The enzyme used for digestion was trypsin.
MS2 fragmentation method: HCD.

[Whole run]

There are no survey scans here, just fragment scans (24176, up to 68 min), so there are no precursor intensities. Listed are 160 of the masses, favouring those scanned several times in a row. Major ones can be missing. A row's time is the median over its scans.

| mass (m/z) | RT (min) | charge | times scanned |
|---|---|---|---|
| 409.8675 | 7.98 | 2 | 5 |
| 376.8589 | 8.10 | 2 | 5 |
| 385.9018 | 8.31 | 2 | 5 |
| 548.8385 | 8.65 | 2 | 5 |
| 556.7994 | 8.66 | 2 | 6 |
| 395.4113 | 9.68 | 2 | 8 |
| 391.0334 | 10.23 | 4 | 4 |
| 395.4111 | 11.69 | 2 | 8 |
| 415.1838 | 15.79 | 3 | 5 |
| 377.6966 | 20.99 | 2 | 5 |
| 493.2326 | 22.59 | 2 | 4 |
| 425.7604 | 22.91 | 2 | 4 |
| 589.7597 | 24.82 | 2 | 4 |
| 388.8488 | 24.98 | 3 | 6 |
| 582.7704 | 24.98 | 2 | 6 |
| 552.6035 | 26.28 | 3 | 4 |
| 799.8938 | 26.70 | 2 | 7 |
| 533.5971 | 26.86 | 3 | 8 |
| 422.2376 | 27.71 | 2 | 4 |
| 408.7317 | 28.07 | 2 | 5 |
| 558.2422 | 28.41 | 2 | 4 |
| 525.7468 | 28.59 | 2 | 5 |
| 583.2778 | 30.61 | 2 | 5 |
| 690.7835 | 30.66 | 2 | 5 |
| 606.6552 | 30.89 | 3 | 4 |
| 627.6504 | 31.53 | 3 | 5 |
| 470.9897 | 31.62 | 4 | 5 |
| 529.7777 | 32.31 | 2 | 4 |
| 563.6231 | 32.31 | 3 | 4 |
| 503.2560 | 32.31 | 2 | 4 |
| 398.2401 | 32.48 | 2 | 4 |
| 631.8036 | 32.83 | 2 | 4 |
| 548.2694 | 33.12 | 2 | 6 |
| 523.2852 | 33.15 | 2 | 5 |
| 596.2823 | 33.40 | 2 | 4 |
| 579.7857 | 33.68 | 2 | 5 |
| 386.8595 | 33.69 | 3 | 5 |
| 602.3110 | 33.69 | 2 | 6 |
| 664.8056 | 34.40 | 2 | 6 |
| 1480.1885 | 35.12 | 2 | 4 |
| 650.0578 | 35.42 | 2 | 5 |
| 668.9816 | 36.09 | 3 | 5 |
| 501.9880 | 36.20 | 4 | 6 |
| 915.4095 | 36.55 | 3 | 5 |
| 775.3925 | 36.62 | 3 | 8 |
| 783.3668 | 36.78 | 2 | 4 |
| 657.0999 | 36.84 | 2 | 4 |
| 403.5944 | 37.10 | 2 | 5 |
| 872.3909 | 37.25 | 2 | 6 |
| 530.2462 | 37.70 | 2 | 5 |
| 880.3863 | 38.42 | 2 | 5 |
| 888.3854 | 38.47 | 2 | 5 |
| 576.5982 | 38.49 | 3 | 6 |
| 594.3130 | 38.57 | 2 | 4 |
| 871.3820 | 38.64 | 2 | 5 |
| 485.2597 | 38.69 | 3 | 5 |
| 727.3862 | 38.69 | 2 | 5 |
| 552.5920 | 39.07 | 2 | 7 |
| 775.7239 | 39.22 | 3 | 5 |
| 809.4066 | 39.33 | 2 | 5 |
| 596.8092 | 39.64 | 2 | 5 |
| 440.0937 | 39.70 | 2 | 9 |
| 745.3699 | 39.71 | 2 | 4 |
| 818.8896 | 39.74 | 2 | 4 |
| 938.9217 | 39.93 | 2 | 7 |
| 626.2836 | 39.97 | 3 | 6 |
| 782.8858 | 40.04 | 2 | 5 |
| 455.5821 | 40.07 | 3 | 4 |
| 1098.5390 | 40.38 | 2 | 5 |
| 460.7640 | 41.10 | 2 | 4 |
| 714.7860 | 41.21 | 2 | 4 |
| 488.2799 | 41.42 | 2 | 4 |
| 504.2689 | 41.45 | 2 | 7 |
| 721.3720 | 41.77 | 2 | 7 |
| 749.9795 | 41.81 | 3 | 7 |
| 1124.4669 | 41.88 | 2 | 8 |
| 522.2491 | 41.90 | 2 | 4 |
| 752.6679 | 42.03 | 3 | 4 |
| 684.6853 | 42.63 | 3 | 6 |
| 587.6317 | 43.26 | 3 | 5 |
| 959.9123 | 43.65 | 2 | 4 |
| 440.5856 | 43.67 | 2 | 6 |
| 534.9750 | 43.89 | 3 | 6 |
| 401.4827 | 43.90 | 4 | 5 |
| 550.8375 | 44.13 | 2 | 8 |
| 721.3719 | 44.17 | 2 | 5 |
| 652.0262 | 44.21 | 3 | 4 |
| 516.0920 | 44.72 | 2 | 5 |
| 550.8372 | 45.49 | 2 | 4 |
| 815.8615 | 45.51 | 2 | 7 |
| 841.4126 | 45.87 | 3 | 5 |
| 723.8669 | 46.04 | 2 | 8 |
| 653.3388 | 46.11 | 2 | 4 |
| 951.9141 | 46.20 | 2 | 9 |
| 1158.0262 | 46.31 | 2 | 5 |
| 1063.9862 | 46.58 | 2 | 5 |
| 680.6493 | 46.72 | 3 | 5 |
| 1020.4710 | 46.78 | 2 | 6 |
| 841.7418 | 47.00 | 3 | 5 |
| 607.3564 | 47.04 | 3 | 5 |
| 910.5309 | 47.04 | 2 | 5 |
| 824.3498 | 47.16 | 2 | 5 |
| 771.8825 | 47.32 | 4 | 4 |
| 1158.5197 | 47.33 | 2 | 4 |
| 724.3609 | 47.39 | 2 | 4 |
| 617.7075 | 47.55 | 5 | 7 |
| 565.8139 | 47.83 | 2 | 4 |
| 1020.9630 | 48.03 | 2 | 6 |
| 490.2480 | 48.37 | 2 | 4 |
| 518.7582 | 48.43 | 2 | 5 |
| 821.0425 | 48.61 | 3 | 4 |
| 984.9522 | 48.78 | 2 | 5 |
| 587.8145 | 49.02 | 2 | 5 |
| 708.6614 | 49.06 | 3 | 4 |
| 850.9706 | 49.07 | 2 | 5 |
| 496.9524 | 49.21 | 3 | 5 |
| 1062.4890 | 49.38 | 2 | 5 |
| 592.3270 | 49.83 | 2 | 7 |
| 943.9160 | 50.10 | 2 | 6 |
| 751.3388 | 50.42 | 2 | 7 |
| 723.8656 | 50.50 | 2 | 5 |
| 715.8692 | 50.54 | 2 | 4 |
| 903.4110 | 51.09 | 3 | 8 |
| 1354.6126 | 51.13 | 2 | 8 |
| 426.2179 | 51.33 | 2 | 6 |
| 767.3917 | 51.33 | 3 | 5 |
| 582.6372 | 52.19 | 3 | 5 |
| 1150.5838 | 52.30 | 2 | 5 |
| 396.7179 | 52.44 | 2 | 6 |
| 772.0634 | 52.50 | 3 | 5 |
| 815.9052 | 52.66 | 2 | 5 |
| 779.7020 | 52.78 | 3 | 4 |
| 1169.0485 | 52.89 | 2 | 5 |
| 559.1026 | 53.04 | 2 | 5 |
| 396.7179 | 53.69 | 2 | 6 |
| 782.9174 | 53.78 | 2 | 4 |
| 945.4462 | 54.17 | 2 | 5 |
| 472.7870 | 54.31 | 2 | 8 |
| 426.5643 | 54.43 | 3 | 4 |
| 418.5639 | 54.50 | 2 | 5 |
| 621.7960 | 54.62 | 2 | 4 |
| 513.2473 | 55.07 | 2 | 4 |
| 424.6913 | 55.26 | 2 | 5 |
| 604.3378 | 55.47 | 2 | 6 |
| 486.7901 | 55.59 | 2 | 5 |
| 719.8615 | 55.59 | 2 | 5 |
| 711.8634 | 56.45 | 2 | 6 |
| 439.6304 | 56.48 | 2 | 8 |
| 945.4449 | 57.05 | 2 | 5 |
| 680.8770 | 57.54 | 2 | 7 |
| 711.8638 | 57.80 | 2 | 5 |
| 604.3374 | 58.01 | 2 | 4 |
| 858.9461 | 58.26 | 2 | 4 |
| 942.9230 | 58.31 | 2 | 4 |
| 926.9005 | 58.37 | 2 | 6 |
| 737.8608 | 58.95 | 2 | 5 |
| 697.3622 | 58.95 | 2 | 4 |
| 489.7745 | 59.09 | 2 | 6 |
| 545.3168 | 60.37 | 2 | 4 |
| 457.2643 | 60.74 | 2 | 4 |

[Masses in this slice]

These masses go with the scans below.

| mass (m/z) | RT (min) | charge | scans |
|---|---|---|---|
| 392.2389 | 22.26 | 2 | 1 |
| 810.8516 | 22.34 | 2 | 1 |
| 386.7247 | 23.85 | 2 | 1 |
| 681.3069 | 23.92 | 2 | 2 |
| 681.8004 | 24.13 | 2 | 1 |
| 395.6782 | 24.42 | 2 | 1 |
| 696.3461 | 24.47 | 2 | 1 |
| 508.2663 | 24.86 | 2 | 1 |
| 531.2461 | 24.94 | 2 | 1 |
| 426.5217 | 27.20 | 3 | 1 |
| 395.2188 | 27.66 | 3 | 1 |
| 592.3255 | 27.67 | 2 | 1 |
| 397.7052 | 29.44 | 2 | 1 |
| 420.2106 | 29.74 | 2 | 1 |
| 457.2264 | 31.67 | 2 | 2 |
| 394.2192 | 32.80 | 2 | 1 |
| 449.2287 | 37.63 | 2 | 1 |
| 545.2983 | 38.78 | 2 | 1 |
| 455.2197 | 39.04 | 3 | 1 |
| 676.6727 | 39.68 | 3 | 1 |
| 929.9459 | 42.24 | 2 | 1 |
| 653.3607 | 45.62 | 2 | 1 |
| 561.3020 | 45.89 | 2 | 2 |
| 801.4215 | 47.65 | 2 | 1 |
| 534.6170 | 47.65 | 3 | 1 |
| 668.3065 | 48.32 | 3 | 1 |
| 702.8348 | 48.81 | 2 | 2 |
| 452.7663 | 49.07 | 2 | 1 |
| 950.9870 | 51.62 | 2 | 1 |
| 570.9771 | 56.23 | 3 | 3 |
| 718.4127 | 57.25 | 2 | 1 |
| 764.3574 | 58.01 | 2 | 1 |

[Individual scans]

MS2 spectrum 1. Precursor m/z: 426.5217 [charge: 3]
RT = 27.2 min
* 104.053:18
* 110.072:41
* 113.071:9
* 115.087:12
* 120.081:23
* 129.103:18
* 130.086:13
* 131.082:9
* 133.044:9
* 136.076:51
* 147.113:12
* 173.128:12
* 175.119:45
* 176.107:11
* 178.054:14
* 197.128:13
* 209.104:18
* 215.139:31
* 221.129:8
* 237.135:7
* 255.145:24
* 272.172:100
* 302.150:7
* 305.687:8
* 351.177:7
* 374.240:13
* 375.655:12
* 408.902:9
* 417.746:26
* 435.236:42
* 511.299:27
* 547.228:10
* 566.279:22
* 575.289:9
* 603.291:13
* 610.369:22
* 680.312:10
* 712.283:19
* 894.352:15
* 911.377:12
Best hit: GTAHC(cam)ANMYPR
Probability correct: 99%
What each peak is: [(104.053, "imm. M"), (110.072, "imm. H"), (131.082, "a2+"), (133.044, "imm. C(cam)"), (136.076, "imm. Y"), (175.119, "y1+"), (209.104, "AH internal"), (255.145, "y2-NH3+"), (272.172, "y2+"), (435.236, "y3+"), (566.279, "y4+"), (680.312, "y5+"), (712.283, "b7+"), (894.352, "y7-NH3+")]

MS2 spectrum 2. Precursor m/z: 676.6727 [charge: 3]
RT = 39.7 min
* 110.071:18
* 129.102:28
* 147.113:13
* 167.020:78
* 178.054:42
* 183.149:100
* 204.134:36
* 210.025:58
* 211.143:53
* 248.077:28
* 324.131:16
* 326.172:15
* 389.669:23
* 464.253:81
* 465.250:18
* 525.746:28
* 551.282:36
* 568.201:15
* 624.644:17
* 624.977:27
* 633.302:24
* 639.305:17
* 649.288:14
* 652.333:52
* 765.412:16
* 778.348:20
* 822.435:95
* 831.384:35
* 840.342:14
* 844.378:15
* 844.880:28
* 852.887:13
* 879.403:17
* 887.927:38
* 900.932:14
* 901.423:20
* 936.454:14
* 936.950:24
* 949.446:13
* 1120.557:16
Best hit: LPIDEGHETGR(cit)GLTSPYGK
Probability correct: 90%
What each peak is: [(110.071, "imm. H"), (129.102, "y1-H2O+"), (147.113, "y1+"), (183.149, "a2+"), (204.134, "y2+"), (211.143, "b2+"), (324.131, "EGH internal"), (326.172, "PID internal"), (464.253, "y4+"), (551.282, "y5+"), (652.333, "y6+"), (765.412, "y7+"), (822.435, "y8+"), (844.378, "y16-NH3++"), (844.880, "y16-NH3++ 13C"), (852.887, "y16++"), (900.932, "y17-NH3++"), (949.446, "y18-NH3++"), (1120.557, "y11-NH3+")]

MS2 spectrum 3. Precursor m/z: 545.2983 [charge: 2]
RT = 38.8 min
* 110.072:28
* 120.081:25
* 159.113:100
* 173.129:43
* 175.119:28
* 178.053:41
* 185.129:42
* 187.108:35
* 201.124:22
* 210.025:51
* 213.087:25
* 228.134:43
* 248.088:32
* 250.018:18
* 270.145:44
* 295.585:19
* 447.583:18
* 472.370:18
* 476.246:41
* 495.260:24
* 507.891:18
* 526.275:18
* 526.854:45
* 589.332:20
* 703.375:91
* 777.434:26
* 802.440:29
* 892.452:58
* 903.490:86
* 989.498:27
Best hit: SVTVNIVSDR
Probability correct: 99%
What each peak is: [(159.113, "a2+"), (173.129, "VT-CO internal"), (175.119, "y1+"), (187.108, "b2+"), (201.124, "VT internal"), (228.134, "NI internal"), (270.145, "b3-H2O+"), (476.246, "y4+"), (589.332, "y5+"), (703.375, "y6+"), (802.440, "y7+"), (903.490, "y8+")]

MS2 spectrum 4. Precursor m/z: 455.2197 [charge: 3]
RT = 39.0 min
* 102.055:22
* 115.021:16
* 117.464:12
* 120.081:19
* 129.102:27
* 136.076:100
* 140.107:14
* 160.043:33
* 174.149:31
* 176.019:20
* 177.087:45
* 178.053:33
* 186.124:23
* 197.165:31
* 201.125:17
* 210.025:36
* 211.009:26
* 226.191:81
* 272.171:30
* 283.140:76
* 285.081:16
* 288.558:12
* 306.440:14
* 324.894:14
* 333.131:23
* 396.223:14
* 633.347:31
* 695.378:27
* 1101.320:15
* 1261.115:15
Best hit: none found

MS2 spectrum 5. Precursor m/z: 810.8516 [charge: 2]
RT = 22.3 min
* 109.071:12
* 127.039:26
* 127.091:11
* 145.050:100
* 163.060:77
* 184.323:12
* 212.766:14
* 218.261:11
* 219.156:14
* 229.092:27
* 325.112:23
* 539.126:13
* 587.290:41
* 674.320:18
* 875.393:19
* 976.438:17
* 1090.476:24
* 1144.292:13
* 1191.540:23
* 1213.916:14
Best hit: NNSNTNTNSSPNSNR
Probability correct: 99%
What each peak is: [(229.092, "b2+"), (587.290, "y5+"), (674.320, "y6+"), (875.393, "y8+"), (976.438, "y9+"), (1090.476, "y10+"), (1191.540, "y11+")]

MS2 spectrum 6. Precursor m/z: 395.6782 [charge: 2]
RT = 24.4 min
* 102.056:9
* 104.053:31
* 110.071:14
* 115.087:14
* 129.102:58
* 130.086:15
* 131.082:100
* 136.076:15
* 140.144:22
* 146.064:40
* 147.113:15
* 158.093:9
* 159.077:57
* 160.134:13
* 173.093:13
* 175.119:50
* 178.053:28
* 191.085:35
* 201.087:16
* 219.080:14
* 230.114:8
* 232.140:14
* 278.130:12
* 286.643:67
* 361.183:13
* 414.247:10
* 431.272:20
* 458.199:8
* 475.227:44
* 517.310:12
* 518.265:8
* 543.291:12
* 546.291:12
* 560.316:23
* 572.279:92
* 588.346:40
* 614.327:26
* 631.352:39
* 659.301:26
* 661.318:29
Best hit: MSPNEGR
Probability correct: 98%
What each peak is: [(102.056, "imm. E"), (104.053, "imm. M"), (158.093, "y1-NH3+"), (175.119, "y1+"), (191.085, "a2+"), (219.080, "b2+"), (232.140, "y2+"), (278.130, "y5-NH3++"), (286.643, "y5++"), (361.183, "y3+"), (458.199, "y4-NH3+"), (475.227, "y4+"), (572.279, "y5+")]

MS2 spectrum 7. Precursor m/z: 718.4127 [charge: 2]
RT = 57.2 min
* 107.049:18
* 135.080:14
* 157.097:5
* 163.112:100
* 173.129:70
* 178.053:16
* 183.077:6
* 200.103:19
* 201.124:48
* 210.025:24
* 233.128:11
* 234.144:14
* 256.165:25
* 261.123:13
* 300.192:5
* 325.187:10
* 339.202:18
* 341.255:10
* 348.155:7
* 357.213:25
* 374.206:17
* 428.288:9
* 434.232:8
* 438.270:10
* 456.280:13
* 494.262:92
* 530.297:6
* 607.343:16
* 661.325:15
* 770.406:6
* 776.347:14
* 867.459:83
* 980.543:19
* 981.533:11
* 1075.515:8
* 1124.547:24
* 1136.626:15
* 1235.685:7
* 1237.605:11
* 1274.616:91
Best hit: SIVGVIPYLPYSK
Probability correct: 99%
What each peak is: [(157.097, "VG internal"), (173.129, "a2+"), (201.124, "b2+"), (233.128, "PY-CO internal"), (234.144, "y2+"), (256.165, "VGV internal"), (261.123, "PY internal"), (300.192, "b3+"), (339.202, "b4-H2O+"), (348.155, "PYS internal"), (357.213, "b4+"), (374.206, "IPY internal"), (428.288, "a5+"), (434.232, "y7++"), (438.270, "b5-H2O+"), (456.280, "b5+"), (494.262, "y4+"), (607.343, "y5+"), (770.406, "y6+"), (867.459, "y7+"), (980.543, "y8+"), (1136.626, "y10+"), (1235.685, "y11+")]

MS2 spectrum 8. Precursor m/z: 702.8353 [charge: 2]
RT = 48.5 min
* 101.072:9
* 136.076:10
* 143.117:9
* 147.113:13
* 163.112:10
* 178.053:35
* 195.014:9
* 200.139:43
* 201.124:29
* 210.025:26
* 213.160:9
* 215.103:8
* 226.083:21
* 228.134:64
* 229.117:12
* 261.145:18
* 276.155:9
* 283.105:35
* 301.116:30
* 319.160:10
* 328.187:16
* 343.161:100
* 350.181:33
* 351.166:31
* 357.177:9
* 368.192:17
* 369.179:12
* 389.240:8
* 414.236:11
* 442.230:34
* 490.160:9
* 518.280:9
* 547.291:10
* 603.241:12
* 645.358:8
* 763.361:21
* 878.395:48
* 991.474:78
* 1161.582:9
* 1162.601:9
Best hit: ENGIIDMNELEK
Probability correct: 99%
What each peak is: [(147.113, "y1+"), (226.083, "b2-H2O+"), (276.155, "y2+"), (283.105, "b3-H2O+"), (301.116, "b3+"), (357.177, "NEL internal"), (389.240, "y3+"), (490.160, "DMNE internal"), (518.280, "y4+"), (763.361, "y6+"), (878.395, "y7+"), (991.474, "y8+"), (1161.582, "y10+")]

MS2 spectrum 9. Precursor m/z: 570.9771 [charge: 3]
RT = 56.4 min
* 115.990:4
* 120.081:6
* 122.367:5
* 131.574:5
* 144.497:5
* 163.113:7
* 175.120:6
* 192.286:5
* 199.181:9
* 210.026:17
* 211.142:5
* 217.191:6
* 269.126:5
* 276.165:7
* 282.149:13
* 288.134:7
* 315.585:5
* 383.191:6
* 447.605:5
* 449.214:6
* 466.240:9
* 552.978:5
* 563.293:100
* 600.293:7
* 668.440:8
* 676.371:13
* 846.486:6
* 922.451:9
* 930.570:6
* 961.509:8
Best hit: ASLAYGIERPTYITR
Probability correct: 55%
Close rivals: QHLSERNVIRATMR (5%); something else (40%)
What each peak is for the leading candidate: [(175.120, "y1+"), (276.165, "y2+"), (563.293, "b6+"), (676.371, "b7+"), (961.509, "b9+")]

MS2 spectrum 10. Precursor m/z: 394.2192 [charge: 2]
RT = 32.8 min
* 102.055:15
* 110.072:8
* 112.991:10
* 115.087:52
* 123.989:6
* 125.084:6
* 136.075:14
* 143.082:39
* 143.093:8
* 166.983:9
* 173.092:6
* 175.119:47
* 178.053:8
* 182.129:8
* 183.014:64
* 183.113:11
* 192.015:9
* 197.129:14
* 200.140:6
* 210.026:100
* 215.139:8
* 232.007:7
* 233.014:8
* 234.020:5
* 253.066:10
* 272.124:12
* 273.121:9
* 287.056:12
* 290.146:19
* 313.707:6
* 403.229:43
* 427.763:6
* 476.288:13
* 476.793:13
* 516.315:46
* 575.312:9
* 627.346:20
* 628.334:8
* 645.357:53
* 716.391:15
Best hit: AAEILDR
Probability correct: 99%
What each peak is: [(102.055, "imm. E"), (115.087, "a2+"), (143.082, "b2+"), (175.119, "y1+"), (272.124, "b3+"), (273.121, "y2-NH3+"), (290.146, "y2+"), (403.229, "y3+"), (516.315, "y4+"), (627.346, "y5-H2O+"), (628.334, "y5-NH3+"), (645.357, "y5+"), (716.391, "y6+")]

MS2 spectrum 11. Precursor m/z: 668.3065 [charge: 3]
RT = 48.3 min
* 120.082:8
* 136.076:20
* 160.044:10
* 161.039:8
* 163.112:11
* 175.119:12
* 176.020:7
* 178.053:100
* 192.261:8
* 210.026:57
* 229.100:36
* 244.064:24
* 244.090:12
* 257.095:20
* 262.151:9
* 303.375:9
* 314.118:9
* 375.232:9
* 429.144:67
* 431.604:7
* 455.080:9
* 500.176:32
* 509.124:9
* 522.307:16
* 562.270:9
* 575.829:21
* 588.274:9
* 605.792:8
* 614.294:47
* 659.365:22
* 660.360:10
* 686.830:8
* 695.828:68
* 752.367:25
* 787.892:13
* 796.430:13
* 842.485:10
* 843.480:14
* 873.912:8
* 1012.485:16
Best hit: C(pyrocam)IGDALYSQSEHHFISR
Probability correct: 75%
Close rivals: something else (25%)
What each peak is: [(120.082, "imm. F"), (136.076, "imm. Y"), (175.119, "y1+"), (229.100, "a2+"), (257.095, "b2+"), (262.151, "y2+"), (314.118, "b3+"), (375.232, "y3+"), (429.144, "b4+"), (500.176, "b5+"), (522.307, "y4+"), (562.270, "y9-NH3++"), (605.792, "y10-NH3++"), (614.294, "y10++"), (659.365, "y5+"), (686.830, "y11-H2O++"), (695.828, "y11++"), (752.367, "y12++"), (787.892, "y13++"), (796.430, "y6+"), (873.912, "y15++"), (1012.485, "y8+")]

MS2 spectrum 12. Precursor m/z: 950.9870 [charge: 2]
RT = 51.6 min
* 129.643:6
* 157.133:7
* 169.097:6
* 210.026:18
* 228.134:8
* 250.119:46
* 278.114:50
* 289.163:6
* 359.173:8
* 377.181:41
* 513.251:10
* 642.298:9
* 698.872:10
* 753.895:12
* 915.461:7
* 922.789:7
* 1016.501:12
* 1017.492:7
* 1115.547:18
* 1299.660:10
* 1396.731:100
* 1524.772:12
Best hit: NYVQPAIVNLFESHNR
Probability correct: 99%
What each peak is: [(169.097, "PA internal"), (228.134, "VQ internal"), (250.119, "a2+"), (278.114, "b2+"), (289.163, "y2+"), (359.173, "b3-H2O+"), (377.181, "b3+"), (513.251, "y4+"), (642.298, "y5+"), (698.872, "y12++"), (753.895, "y13-H2O++"), (1016.501, "y8+"), (1115.547, "y9+"), (1299.660, "y11+"), (1396.731, "y12+"), (1524.772, "y13+")]

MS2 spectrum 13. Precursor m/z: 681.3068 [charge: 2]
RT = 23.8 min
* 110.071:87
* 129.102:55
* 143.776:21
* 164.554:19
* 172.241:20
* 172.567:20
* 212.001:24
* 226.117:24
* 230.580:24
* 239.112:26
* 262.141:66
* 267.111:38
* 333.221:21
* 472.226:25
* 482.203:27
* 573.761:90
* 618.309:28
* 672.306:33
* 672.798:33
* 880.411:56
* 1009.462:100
Best hit: NTHEFDNNKDK
Probability correct: 99%
What each peak is: [(110.071, "imm. H"), (129.102, "y1-H2O+"), (239.112, "TH internal"), (262.141, "y2+"), (267.111, "HE internal"), (482.203, "b4+"), (573.761, "y9++"), (618.309, "y5+"), (672.306, "prec-H2O++"), (672.798, "prec-NH3++"), (880.411, "y7+"), (1009.462, "y8+")]

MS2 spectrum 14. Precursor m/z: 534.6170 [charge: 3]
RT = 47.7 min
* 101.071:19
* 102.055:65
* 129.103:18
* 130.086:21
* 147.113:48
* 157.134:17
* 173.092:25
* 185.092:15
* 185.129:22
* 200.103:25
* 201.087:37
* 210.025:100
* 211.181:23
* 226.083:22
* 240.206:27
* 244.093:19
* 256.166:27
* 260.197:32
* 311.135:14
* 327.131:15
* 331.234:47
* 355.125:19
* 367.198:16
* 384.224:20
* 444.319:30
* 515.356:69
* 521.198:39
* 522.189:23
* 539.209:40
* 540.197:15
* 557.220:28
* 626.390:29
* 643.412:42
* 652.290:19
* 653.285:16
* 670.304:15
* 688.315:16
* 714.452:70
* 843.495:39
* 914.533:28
Best hit: ENETTLAEAQALAIK
Probability correct: 99%
What each peak is: [(101.071, "imm. Q"), (102.055, "a1+"), (129.103, "y1-H2O+"), (130.086, "y1-NH3+"), (147.113, "y1+"), (157.134, "LA-CO internal"), (173.092, "AE-CO internal"), (185.129, "LA internal"), (200.103, "AQ internal"), (201.087, "AE internal"), (226.083, "b2-H2O+"), (244.093, "b2+"), (256.166, "ALA internal"), (260.197, "y2+"), (331.234, "y3+"), (355.125, "b3-H2O+"), (384.224, "AQAL internal"), (444.319, "y4+"), (515.356, "y5+"), (557.220, "b5-H2O+"), (626.390, "y6-NH3+"), (643.412, "y6+"), (670.304, "b6-H2O+"), (688.315, "b6+"), (714.452, "y7+"), (843.495, "y8+"), (914.533, "y9+")]

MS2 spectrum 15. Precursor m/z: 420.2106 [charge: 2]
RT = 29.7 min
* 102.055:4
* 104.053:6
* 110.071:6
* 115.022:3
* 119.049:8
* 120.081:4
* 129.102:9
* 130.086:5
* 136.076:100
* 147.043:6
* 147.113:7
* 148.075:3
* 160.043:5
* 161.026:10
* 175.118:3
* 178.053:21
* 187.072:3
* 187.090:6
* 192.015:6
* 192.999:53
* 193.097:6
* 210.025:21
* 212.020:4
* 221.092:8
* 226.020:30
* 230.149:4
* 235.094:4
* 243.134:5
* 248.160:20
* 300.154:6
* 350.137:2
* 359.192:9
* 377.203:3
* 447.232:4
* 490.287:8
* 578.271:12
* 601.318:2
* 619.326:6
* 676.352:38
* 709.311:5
Best hit: YGELETK
Probability correct: 99%
What each peak is: [(102.055, "imm. E"), (129.102, "y1-H2O+"), (130.086, "y1-NH3+"), (136.076, "imm. Y"), (147.113, "y1+"), (187.072, "GE internal"), (193.097, "a2+"), (221.092, "b2+"), (230.149, "y2-H2O+"), (243.134, "EL internal"), (248.160, "y2+"), (300.154, "GEL internal"), (350.137, "b3+"), (359.192, "y3-H2O+"), (377.203, "y3+"), (490.287, "y4+"), (601.318, "y5-H2O+"), (619.326, "y5+"), (676.352, "y6+")]

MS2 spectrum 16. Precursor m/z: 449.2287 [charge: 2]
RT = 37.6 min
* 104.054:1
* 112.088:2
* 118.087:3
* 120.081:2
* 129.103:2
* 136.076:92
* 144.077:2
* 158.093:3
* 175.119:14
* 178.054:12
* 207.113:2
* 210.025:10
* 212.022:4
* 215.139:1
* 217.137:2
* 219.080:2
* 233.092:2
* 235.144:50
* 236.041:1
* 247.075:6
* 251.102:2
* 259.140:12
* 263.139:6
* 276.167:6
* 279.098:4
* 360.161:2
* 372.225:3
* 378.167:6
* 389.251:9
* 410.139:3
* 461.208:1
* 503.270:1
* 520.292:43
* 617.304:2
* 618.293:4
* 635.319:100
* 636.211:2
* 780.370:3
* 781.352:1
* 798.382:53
Best hit: VYDMITR
Probability correct: 99%
What each peak is: [(104.054, "imm. M"), (112.088, "imm. R-NH3"), (136.076, "imm. Y"), (158.093, "y1-NH3+"), (175.119, "y1+"), (215.139, "IT internal"), (219.080, "DM-CO internal"), (235.144, "a2+"), (247.075, "DM internal"), (251.102, "YD-CO internal"), (259.140, "y2-NH3+"), (263.139, "b2+"), (276.167, "y2+"), (279.098, "YD internal"), (360.161, "DMI internal"), (372.225, "y3-NH3+"), (378.167, "b3+"), (389.251, "y3+"), (410.139, "YDM internal"), (461.208, "DMIT internal"), (503.270, "y4-NH3+"), (520.292, "y4+"), (617.304, "y5-H2O+"), (618.293, "y5-NH3+"), (635.319, "y5+"), (780.370, "y6-H2O+"), (781.352, "y6-NH3+"), (798.382, "y6+")]

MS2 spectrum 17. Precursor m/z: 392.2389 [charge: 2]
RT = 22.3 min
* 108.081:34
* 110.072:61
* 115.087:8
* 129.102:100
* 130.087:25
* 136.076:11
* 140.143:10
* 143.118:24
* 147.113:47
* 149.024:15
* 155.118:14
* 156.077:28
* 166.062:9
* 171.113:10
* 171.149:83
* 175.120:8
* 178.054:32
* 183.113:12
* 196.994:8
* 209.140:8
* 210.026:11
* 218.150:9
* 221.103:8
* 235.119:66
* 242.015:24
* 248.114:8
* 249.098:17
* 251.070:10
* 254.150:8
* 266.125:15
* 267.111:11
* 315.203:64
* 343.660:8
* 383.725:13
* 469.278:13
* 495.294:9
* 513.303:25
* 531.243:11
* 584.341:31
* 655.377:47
Best hit: KAAPTPAK
Probability correct: 99%
What each peak is: [(129.102, "y1-H2O+"), (130.087, "y1-NH3+"), (147.113, "y1+"), (183.113, "b2-NH3+"), (218.150, "y2+"), (254.150, "b3-NH3+"), (315.203, "y3+"), (383.725, "prec-NH3++"), (469.278, "b5+"), (495.294, "y5-H2O+"), (513.303, "y5+"), (584.341, "y6+"), (655.377, "y7+")]

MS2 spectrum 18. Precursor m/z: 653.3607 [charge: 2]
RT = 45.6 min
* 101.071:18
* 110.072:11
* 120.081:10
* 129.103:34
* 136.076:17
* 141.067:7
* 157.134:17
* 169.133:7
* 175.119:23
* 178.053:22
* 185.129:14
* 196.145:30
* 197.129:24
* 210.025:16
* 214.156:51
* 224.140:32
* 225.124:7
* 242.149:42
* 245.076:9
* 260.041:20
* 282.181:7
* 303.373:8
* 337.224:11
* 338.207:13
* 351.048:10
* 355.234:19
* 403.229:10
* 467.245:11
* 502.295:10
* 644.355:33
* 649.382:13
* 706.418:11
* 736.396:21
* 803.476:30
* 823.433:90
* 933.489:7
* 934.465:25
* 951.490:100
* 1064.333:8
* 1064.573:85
Best hit: QLIQSSFVVER
Probability correct: 99%
What each peak is: [(101.071, "a1+"), (120.081, "imm. F"), (175.119, "y1+"), (214.156, "a2+"), (224.140, "b2-H2O+"), (225.124, "b2-NH3+"), (242.149, "b2+"), (337.224, "b3-H2O+"), (338.207, "b3-NH3+"), (355.234, "b3+"), (403.229, "y3+"), (467.245, "y8-H2O++"), (502.295, "y4+"), (644.355, "prec-H2O++"), (736.396, "y6+"), (823.433, "y7+"), (933.489, "y8-H2O+"), (934.465, "y8-NH3+"), (951.490, "y8+"), (1064.573, "y9+")]

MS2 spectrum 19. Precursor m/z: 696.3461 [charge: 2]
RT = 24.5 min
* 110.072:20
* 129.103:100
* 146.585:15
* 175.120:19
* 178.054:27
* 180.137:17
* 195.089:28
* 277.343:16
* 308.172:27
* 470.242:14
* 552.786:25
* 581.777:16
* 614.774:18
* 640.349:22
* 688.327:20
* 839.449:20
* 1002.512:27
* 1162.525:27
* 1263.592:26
Best hit: KTC(cam)YAQHTQVR
Probability correct: 99%
What each peak is: [(110.072, "imm. H"), (175.120, "y1+"), (581.777, "y9++"), (640.349, "y5+"), (839.449, "y7+"), (1002.512, "y8+"), (1162.525, "y9+"), (1263.592, "y10+")]

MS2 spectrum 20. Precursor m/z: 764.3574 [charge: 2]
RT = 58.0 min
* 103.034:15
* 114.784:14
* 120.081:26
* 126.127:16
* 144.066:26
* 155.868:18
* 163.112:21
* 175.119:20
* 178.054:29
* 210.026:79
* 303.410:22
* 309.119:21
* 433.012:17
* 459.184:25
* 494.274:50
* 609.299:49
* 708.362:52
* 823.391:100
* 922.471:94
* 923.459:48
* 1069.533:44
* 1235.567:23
Best hit: (ac)-TSNNFVDVDTFAR
Probability correct: 99%
What each peak is: [(120.081, "imm. F"), (144.066, "b1+"), (175.119, "y1+"), (459.184, "b4+"), (494.274, "y4+"), (609.299, "y5+"), (708.362, "y6+"), (823.391, "y7+"), (922.471, "y8+"), (1069.533, "y9+")]

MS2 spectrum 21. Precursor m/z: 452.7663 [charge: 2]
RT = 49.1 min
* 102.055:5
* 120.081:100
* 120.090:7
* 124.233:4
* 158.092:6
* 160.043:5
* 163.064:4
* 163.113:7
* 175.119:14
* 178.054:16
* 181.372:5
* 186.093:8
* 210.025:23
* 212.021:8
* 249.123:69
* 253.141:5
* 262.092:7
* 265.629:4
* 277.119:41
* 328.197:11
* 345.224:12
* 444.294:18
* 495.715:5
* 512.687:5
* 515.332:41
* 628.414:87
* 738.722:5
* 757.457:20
Best hit: FELAVGLR
Probability correct: 80%
Close rivals: FEIAVGLR (20%)
What each peak is for the leading candidate: [(102.055, "imm. E"), (120.081, "imm. F"), (158.092, "y1-NH3+"), (175.119, "y1+"), (249.123, "a2+"), (277.119, "b2+"), (328.197, "y3-NH3+"), (345.224, "y3+"), (444.294, "y4+"), (515.332, "y5+"), (628.414, "y6+"), (757.457, "y7+")]

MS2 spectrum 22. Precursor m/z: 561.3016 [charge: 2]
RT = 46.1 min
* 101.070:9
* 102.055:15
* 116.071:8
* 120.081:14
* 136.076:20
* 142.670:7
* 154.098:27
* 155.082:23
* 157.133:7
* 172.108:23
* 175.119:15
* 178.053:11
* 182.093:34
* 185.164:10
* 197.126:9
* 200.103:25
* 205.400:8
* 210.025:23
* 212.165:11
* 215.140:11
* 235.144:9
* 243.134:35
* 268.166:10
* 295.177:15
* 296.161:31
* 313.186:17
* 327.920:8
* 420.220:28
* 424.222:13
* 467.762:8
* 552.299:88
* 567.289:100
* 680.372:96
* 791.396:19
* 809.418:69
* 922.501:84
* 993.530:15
Best hit: QALEIFSASR
Probability correct: 99%
What each peak is: [(101.070, "a1+"), (102.055, "imm. E"), (120.081, "imm. F"), (172.108, "a2+"), (175.119, "y1+"), (182.093, "b2-H2O+"), (200.103, "b2+"), (215.140, "LE-CO internal"), (243.134, "LE internal"), (295.177, "b3-H2O+"), (296.161, "b3-NH3+"), (313.186, "b3+"), (420.220, "y4+"), (424.222, "b4-H2O+"), (552.299, "prec-H2O++"), (567.289, "y5+"), (680.372, "y6+"), (809.418, "y7+"), (922.501, "y8+"), (993.530, "y9+")]

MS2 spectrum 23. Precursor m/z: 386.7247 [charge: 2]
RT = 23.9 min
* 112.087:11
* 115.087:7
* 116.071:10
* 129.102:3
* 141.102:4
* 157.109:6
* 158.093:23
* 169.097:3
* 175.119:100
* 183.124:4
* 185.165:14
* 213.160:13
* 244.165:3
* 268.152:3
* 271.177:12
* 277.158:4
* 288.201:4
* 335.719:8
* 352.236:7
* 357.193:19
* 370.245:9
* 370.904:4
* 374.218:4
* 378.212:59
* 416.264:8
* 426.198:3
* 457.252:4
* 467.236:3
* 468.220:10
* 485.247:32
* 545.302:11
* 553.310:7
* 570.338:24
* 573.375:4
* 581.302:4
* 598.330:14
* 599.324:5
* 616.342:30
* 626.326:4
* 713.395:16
Best hit: RAAADIR
Probability correct: 90%
What each peak is: [(112.087, "imm. R-NH3"), (157.109, "y1-H2O+"), (158.093, "y1-NH3+"), (175.119, "y1+"), (271.177, "y2-NH3+"), (288.201, "y2+"), (378.212, "prec-NH3++"), (457.252, "a5+"), (467.236, "b5-H2O+"), (468.220, "b5-NH3+"), (485.247, "b5+"), (545.302, "y5+"), (570.338, "a6+"), (581.302, "b6-NH3+"), (598.330, "b6+"), (616.342, "y6+")]

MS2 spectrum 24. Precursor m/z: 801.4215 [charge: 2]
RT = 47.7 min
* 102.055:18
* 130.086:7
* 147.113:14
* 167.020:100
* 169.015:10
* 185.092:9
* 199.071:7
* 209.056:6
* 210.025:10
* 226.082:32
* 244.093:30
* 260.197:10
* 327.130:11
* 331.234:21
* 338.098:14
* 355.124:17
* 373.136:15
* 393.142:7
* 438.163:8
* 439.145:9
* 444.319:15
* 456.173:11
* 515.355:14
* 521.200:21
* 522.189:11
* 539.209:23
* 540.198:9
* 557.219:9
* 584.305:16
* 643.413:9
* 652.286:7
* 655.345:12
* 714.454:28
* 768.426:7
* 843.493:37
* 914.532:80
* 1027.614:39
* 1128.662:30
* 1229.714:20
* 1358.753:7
Same neutral mass as scan 14, at another charge and at about the same time. Recurring here: that scan's y2+, y3+, y4+, y5+, y6+, y7+, y8+ and y9+.
Best hit: ENETTLAEAQALAIK
Probability correct: 99%
What each peak is: [(102.055, "a1+"), (130.086, "y1-NH3+"), (147.113, "y1+"), (226.082, "b2-H2O+"), (244.093, "b2+"), (260.197, "y2+"), (331.234, "y3+"), (355.124, "b3-H2O+"), (373.136, "b3+"), (444.319, "y4+"), (456.173, "b4-H2O+"), (515.355, "y5+"), (557.219, "b5-H2O+"), (643.413, "y6+"), (714.454, "y7+"), (843.493, "y8+"), (914.532, "y9+"), (1027.614, "y10+"), (1128.662, "y11+"), (1229.714, "y12+"), (1358.753, "y13+")]

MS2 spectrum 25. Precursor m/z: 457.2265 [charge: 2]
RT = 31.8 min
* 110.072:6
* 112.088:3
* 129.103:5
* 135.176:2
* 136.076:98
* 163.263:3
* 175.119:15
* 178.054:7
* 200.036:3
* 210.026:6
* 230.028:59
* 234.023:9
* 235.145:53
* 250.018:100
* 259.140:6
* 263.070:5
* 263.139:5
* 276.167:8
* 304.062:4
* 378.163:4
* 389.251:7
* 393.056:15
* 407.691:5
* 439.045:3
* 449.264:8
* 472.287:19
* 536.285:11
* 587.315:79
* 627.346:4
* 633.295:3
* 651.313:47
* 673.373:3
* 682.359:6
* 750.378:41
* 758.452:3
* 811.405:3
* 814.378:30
Against scan 16, the neutral mass is about 16.00 Da heavier. Recurring here: that scan's b2+, b3+, y1+, y2+ and y3+. Moved by the same mass: scan 16's y4+ to 536.285, y5+ to 651.313, y6+ to 814.378.
Best hit: VYDM(ox)ITR
Probability correct: 99%
What each peak is: [(112.088, "imm. R-NH3"), (136.076, "imm. Y"), (175.119, "y1+"), (235.145, "a2+"), (259.140, "y2-NH3+"), (263.070, "DM(ox) internal"), (263.139, "b2+"), (276.167, "y2+"), (378.163, "b3+"), (389.251, "y3+"), (407.691, "y6++"), (472.287, "y4-CH4SO+"), (536.285, "y4+"), (587.315, "y5-CH4SO+"), (633.295, "y5-H2O+"), (651.313, "y5+"), (750.378, "y6-CH4SO+"), (814.378, "y6+")]

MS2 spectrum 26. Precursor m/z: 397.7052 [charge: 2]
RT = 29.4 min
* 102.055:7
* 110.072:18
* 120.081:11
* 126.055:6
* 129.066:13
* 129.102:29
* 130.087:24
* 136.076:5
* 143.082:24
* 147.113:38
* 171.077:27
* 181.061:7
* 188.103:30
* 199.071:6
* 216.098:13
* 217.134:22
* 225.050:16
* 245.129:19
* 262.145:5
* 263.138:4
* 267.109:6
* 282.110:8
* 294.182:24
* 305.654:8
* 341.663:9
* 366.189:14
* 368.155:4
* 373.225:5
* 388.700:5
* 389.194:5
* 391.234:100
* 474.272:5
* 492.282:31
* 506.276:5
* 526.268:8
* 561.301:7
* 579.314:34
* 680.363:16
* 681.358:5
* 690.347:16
Best hit: NTSTPFK
Probability correct: 99%
What each peak is: [(120.081, "imm. F"), (129.102, "y1-H2O+"), (130.087, "y1-NH3+"), (147.113, "y1+"), (188.103, "a2+"), (199.071, "b2-NH3+"), (216.098, "b2+"), (217.134, "PF-CO internal"), (245.129, "PF internal"), (294.182, "y2+"), (373.225, "y3-H2O+"), (388.700, "prec-H2O++"), (389.194, "prec-NH3++"), (391.234, "y3+"), (474.272, "y4-H2O+"), (492.282, "y4+"), (561.301, "y5-H2O+"), (579.314, "y5+"), (680.363, "y6+")]

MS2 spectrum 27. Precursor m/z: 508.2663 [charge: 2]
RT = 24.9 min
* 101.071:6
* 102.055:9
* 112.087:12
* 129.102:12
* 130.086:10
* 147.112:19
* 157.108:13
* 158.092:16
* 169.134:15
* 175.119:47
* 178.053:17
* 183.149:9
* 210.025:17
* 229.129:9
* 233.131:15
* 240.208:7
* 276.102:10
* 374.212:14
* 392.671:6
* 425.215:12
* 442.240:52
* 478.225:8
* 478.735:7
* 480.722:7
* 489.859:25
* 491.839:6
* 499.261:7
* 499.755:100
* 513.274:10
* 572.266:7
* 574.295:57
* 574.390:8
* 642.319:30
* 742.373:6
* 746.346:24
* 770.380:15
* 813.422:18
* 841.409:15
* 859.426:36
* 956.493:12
Best hit: RLGDAEQAR
Probability correct: 99%
What each peak is: [(101.071, "imm. Q"), (102.055, "imm. E"), (112.087, "imm. R-NH3"), (157.108, "y1-H2O+"), (158.092, "y1-NH3+"), (175.119, "y1+"), (229.129, "y2-NH3+"), (374.212, "y3+"), (425.215, "b4-NH3+"), (442.240, "b4+"), (499.261, "prec-H2O++"), (499.755, "prec-NH3++"), (513.274, "b5+"), (574.295, "y5+"), (642.319, "b6+"), (746.346, "y7+"), (770.380, "b7+"), (813.422, "a8+"), (841.409, "b8+"), (859.426, "y8+")]

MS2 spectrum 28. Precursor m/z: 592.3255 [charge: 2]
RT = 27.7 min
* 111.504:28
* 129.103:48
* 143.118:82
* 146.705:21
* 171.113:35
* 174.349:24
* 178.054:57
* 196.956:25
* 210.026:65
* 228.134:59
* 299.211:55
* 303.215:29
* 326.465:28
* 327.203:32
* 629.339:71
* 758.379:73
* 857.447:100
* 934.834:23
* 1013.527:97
Best hit: AVGVVENPDRK
Probability correct: 99%
What each peak is: [(129.103, "y1-H2O+"), (143.118, "a2+"), (171.113, "b2+"), (228.134, "b3+"), (303.215, "y2+"), (327.203, "b4+"), (629.339, "y5+"), (758.379, "y6+"), (857.447, "y7+")]

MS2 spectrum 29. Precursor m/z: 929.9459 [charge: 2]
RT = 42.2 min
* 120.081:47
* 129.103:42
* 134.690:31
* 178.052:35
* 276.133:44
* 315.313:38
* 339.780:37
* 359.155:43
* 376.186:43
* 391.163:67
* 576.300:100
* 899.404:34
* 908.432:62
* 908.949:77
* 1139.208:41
Best hit: FQDYKDSLERSLNDK isolated at M+1
Probability correct: 25%
Close rivals: FQDYKDSLERSLN(deam)DK (10%); something else (65%)
What each peak is for the leading candidate: [(120.081, "imm. F"), (129.103, "y1-H2O+"), (276.133, "b2+"), (359.155, "y3-NH3+"), (376.186, "y3+"), (391.163, "b3+"), (576.300, "y5+")]

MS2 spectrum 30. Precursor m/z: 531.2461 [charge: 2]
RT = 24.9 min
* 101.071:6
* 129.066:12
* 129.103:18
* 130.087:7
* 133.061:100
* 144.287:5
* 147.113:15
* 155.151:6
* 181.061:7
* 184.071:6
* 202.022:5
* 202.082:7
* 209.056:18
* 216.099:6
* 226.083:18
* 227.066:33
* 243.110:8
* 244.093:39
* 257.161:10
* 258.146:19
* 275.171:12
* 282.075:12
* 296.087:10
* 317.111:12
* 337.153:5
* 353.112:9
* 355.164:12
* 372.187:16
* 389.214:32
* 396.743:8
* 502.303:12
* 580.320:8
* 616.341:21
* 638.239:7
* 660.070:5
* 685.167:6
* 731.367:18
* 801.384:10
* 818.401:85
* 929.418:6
Best hit: DQSDNLNQK
Probability correct: 99%
What each peak is: [(101.071, "imm. Q"), (129.103, "y1-H2O+"), (130.087, "y1-NH3+"), (147.113, "y1+"), (216.099, "a2+"), (226.083, "b2-H2O+"), (227.066, "b2-NH3+"), (243.110, "NQ internal"), (244.093, "b2+"), (257.161, "y2-H2O+"), (258.146, "y2-NH3+"), (275.171, "y2+"), (317.111, "SDN internal"), (372.187, "y3-NH3+"), (389.214, "y3+"), (502.303, "y4+"), (616.341, "y5+"), (731.367, "y6+"), (818.401, "y7+")]

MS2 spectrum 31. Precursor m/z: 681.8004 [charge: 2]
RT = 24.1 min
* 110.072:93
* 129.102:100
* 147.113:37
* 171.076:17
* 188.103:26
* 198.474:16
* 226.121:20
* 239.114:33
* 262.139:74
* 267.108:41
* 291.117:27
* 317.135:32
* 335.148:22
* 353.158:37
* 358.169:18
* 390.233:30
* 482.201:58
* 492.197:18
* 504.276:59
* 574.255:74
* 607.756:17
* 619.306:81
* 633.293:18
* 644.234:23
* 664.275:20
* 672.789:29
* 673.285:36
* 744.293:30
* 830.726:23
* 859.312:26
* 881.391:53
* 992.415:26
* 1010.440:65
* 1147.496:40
Compared with scan 13, the neutral mass is about 0.99 Da heavier. Shared peaks include that scan's b4+ and y2+. Shifted by that mass, divided by the ion's charge: scan 13's y5+ to 619.306, y7+ to 881.391, y8+ to 1010.440, y9++ to 574.255.
Best hit: NTHEFDN(deam)NKDK
Probability correct: 95%
What each peak is: [(110.072, "imm. H"), (129.102, "y1-H2O+"), (147.113, "y1+"), (188.103, "a2+"), (239.114, "TH internal"), (262.139, "y2+"), (267.108, "HE internal"), (335.148, "b3-H2O+"), (353.158, "b3+"), (358.169, "N(deam)NK internal"), (390.233, "y3+"), (482.201, "b4+"), (504.276, "y4+"), (574.255, "y9++"), (619.306, "y5+"), (672.789, "prec-H2O++"), (673.285, "prec-NH3++"), (744.293, "b6+"), (859.312, "b7+"), (881.391, "y7+"), (992.415, "y8-H2O+"), (1010.440, "y8+"), (1147.496, "y9+")]

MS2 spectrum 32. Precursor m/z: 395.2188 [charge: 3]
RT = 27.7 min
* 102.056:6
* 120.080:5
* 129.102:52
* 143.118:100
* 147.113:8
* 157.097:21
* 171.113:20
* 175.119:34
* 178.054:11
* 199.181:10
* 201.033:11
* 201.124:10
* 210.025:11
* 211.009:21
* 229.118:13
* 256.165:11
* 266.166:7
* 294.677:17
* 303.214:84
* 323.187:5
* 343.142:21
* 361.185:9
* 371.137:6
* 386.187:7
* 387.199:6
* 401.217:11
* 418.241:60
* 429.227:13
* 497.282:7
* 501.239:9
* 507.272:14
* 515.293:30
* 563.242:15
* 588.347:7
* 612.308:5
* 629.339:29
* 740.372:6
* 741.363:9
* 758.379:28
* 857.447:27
Same neutral mass as scan 28, in a different charge state and at about the same time. Recurring here: that scan's b2+, y2+, y5+, y6+ and y7+.
Best hit: AVGVVENPDRK
Probability correct: 99%
What each peak is: [(102.056, "imm. E"), (129.102, "y1-H2O+"), (143.118, "a2+"), (147.113, "y1+"), (157.097, "VG internal"), (171.113, "b2+"), (201.124, "VE-CO internal"), (229.118, "VE internal"), (256.165, "VGV internal"), (303.214, "y2+"), (401.217, "y3-NH3+"), (418.241, "y3+"), (429.227, "y7++"), (497.282, "y4-H2O+"), (507.272, "y9++"), (515.293, "y4+"), (612.308, "y5-NH3+"), (629.339, "y5+"), (740.372, "y6-H2O+"), (758.379, "y6+"), (857.447, "y7+")]

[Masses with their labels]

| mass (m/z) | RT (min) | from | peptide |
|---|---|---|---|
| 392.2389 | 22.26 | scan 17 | KAAPTPAK |
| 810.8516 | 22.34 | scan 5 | NNSNTNTNSSPNSNR |
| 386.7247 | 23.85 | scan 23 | RAAADIR |
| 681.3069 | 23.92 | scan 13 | NTHEFDNNKDK |
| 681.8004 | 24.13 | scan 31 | NTHEFDN(deam)NKDK |
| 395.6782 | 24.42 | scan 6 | MSPNEGR |
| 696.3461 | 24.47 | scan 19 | KTC(cam)YAQHTQVR |
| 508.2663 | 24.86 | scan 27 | RLGDAEQAR |
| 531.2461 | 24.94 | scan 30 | DQSDNLNQK |
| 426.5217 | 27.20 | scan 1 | GTAHC(cam)ANMYPR |
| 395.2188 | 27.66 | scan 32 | AVGVVENPDRK |
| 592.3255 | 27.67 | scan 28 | AVGVVENPDRK |
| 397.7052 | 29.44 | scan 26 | NTSTPFK |
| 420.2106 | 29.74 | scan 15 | YGELETK |
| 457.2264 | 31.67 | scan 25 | VYDM(ox)ITR |
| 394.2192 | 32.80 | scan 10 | AAEILDR |
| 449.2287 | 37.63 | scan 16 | VYDMITR |
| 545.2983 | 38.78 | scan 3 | SVTVNIVSDR |
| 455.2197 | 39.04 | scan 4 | unknown |
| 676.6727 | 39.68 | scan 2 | LPIDEGHETGR(cit)GLTSPYGK |
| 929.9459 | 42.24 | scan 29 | FQDYKDSLERSLNDK isolated at M+1 (only a guess) |
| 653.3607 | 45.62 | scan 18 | QLIQSSFVVER |
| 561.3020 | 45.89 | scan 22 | QALEIFSASR |
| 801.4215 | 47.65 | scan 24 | ENETTLAEAQALAIK |
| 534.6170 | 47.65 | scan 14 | ENETTLAEAQALAIK |
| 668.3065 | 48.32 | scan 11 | C(pyrocam)IGDALYSQSEHHFISR (uncertain) |
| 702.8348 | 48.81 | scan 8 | ENGIIDMNELEK |
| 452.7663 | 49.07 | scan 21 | FELAVGLR (I or L uncertain) |
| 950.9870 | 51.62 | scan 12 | NYVQPAIVNLFESHNR |
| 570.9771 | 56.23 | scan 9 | ASLAYGIERPTYITR (uncertain) |
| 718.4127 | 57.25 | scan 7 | SIVGVIPYLPYSK |
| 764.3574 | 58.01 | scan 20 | (ac)-TSNNFVDVDTFAR |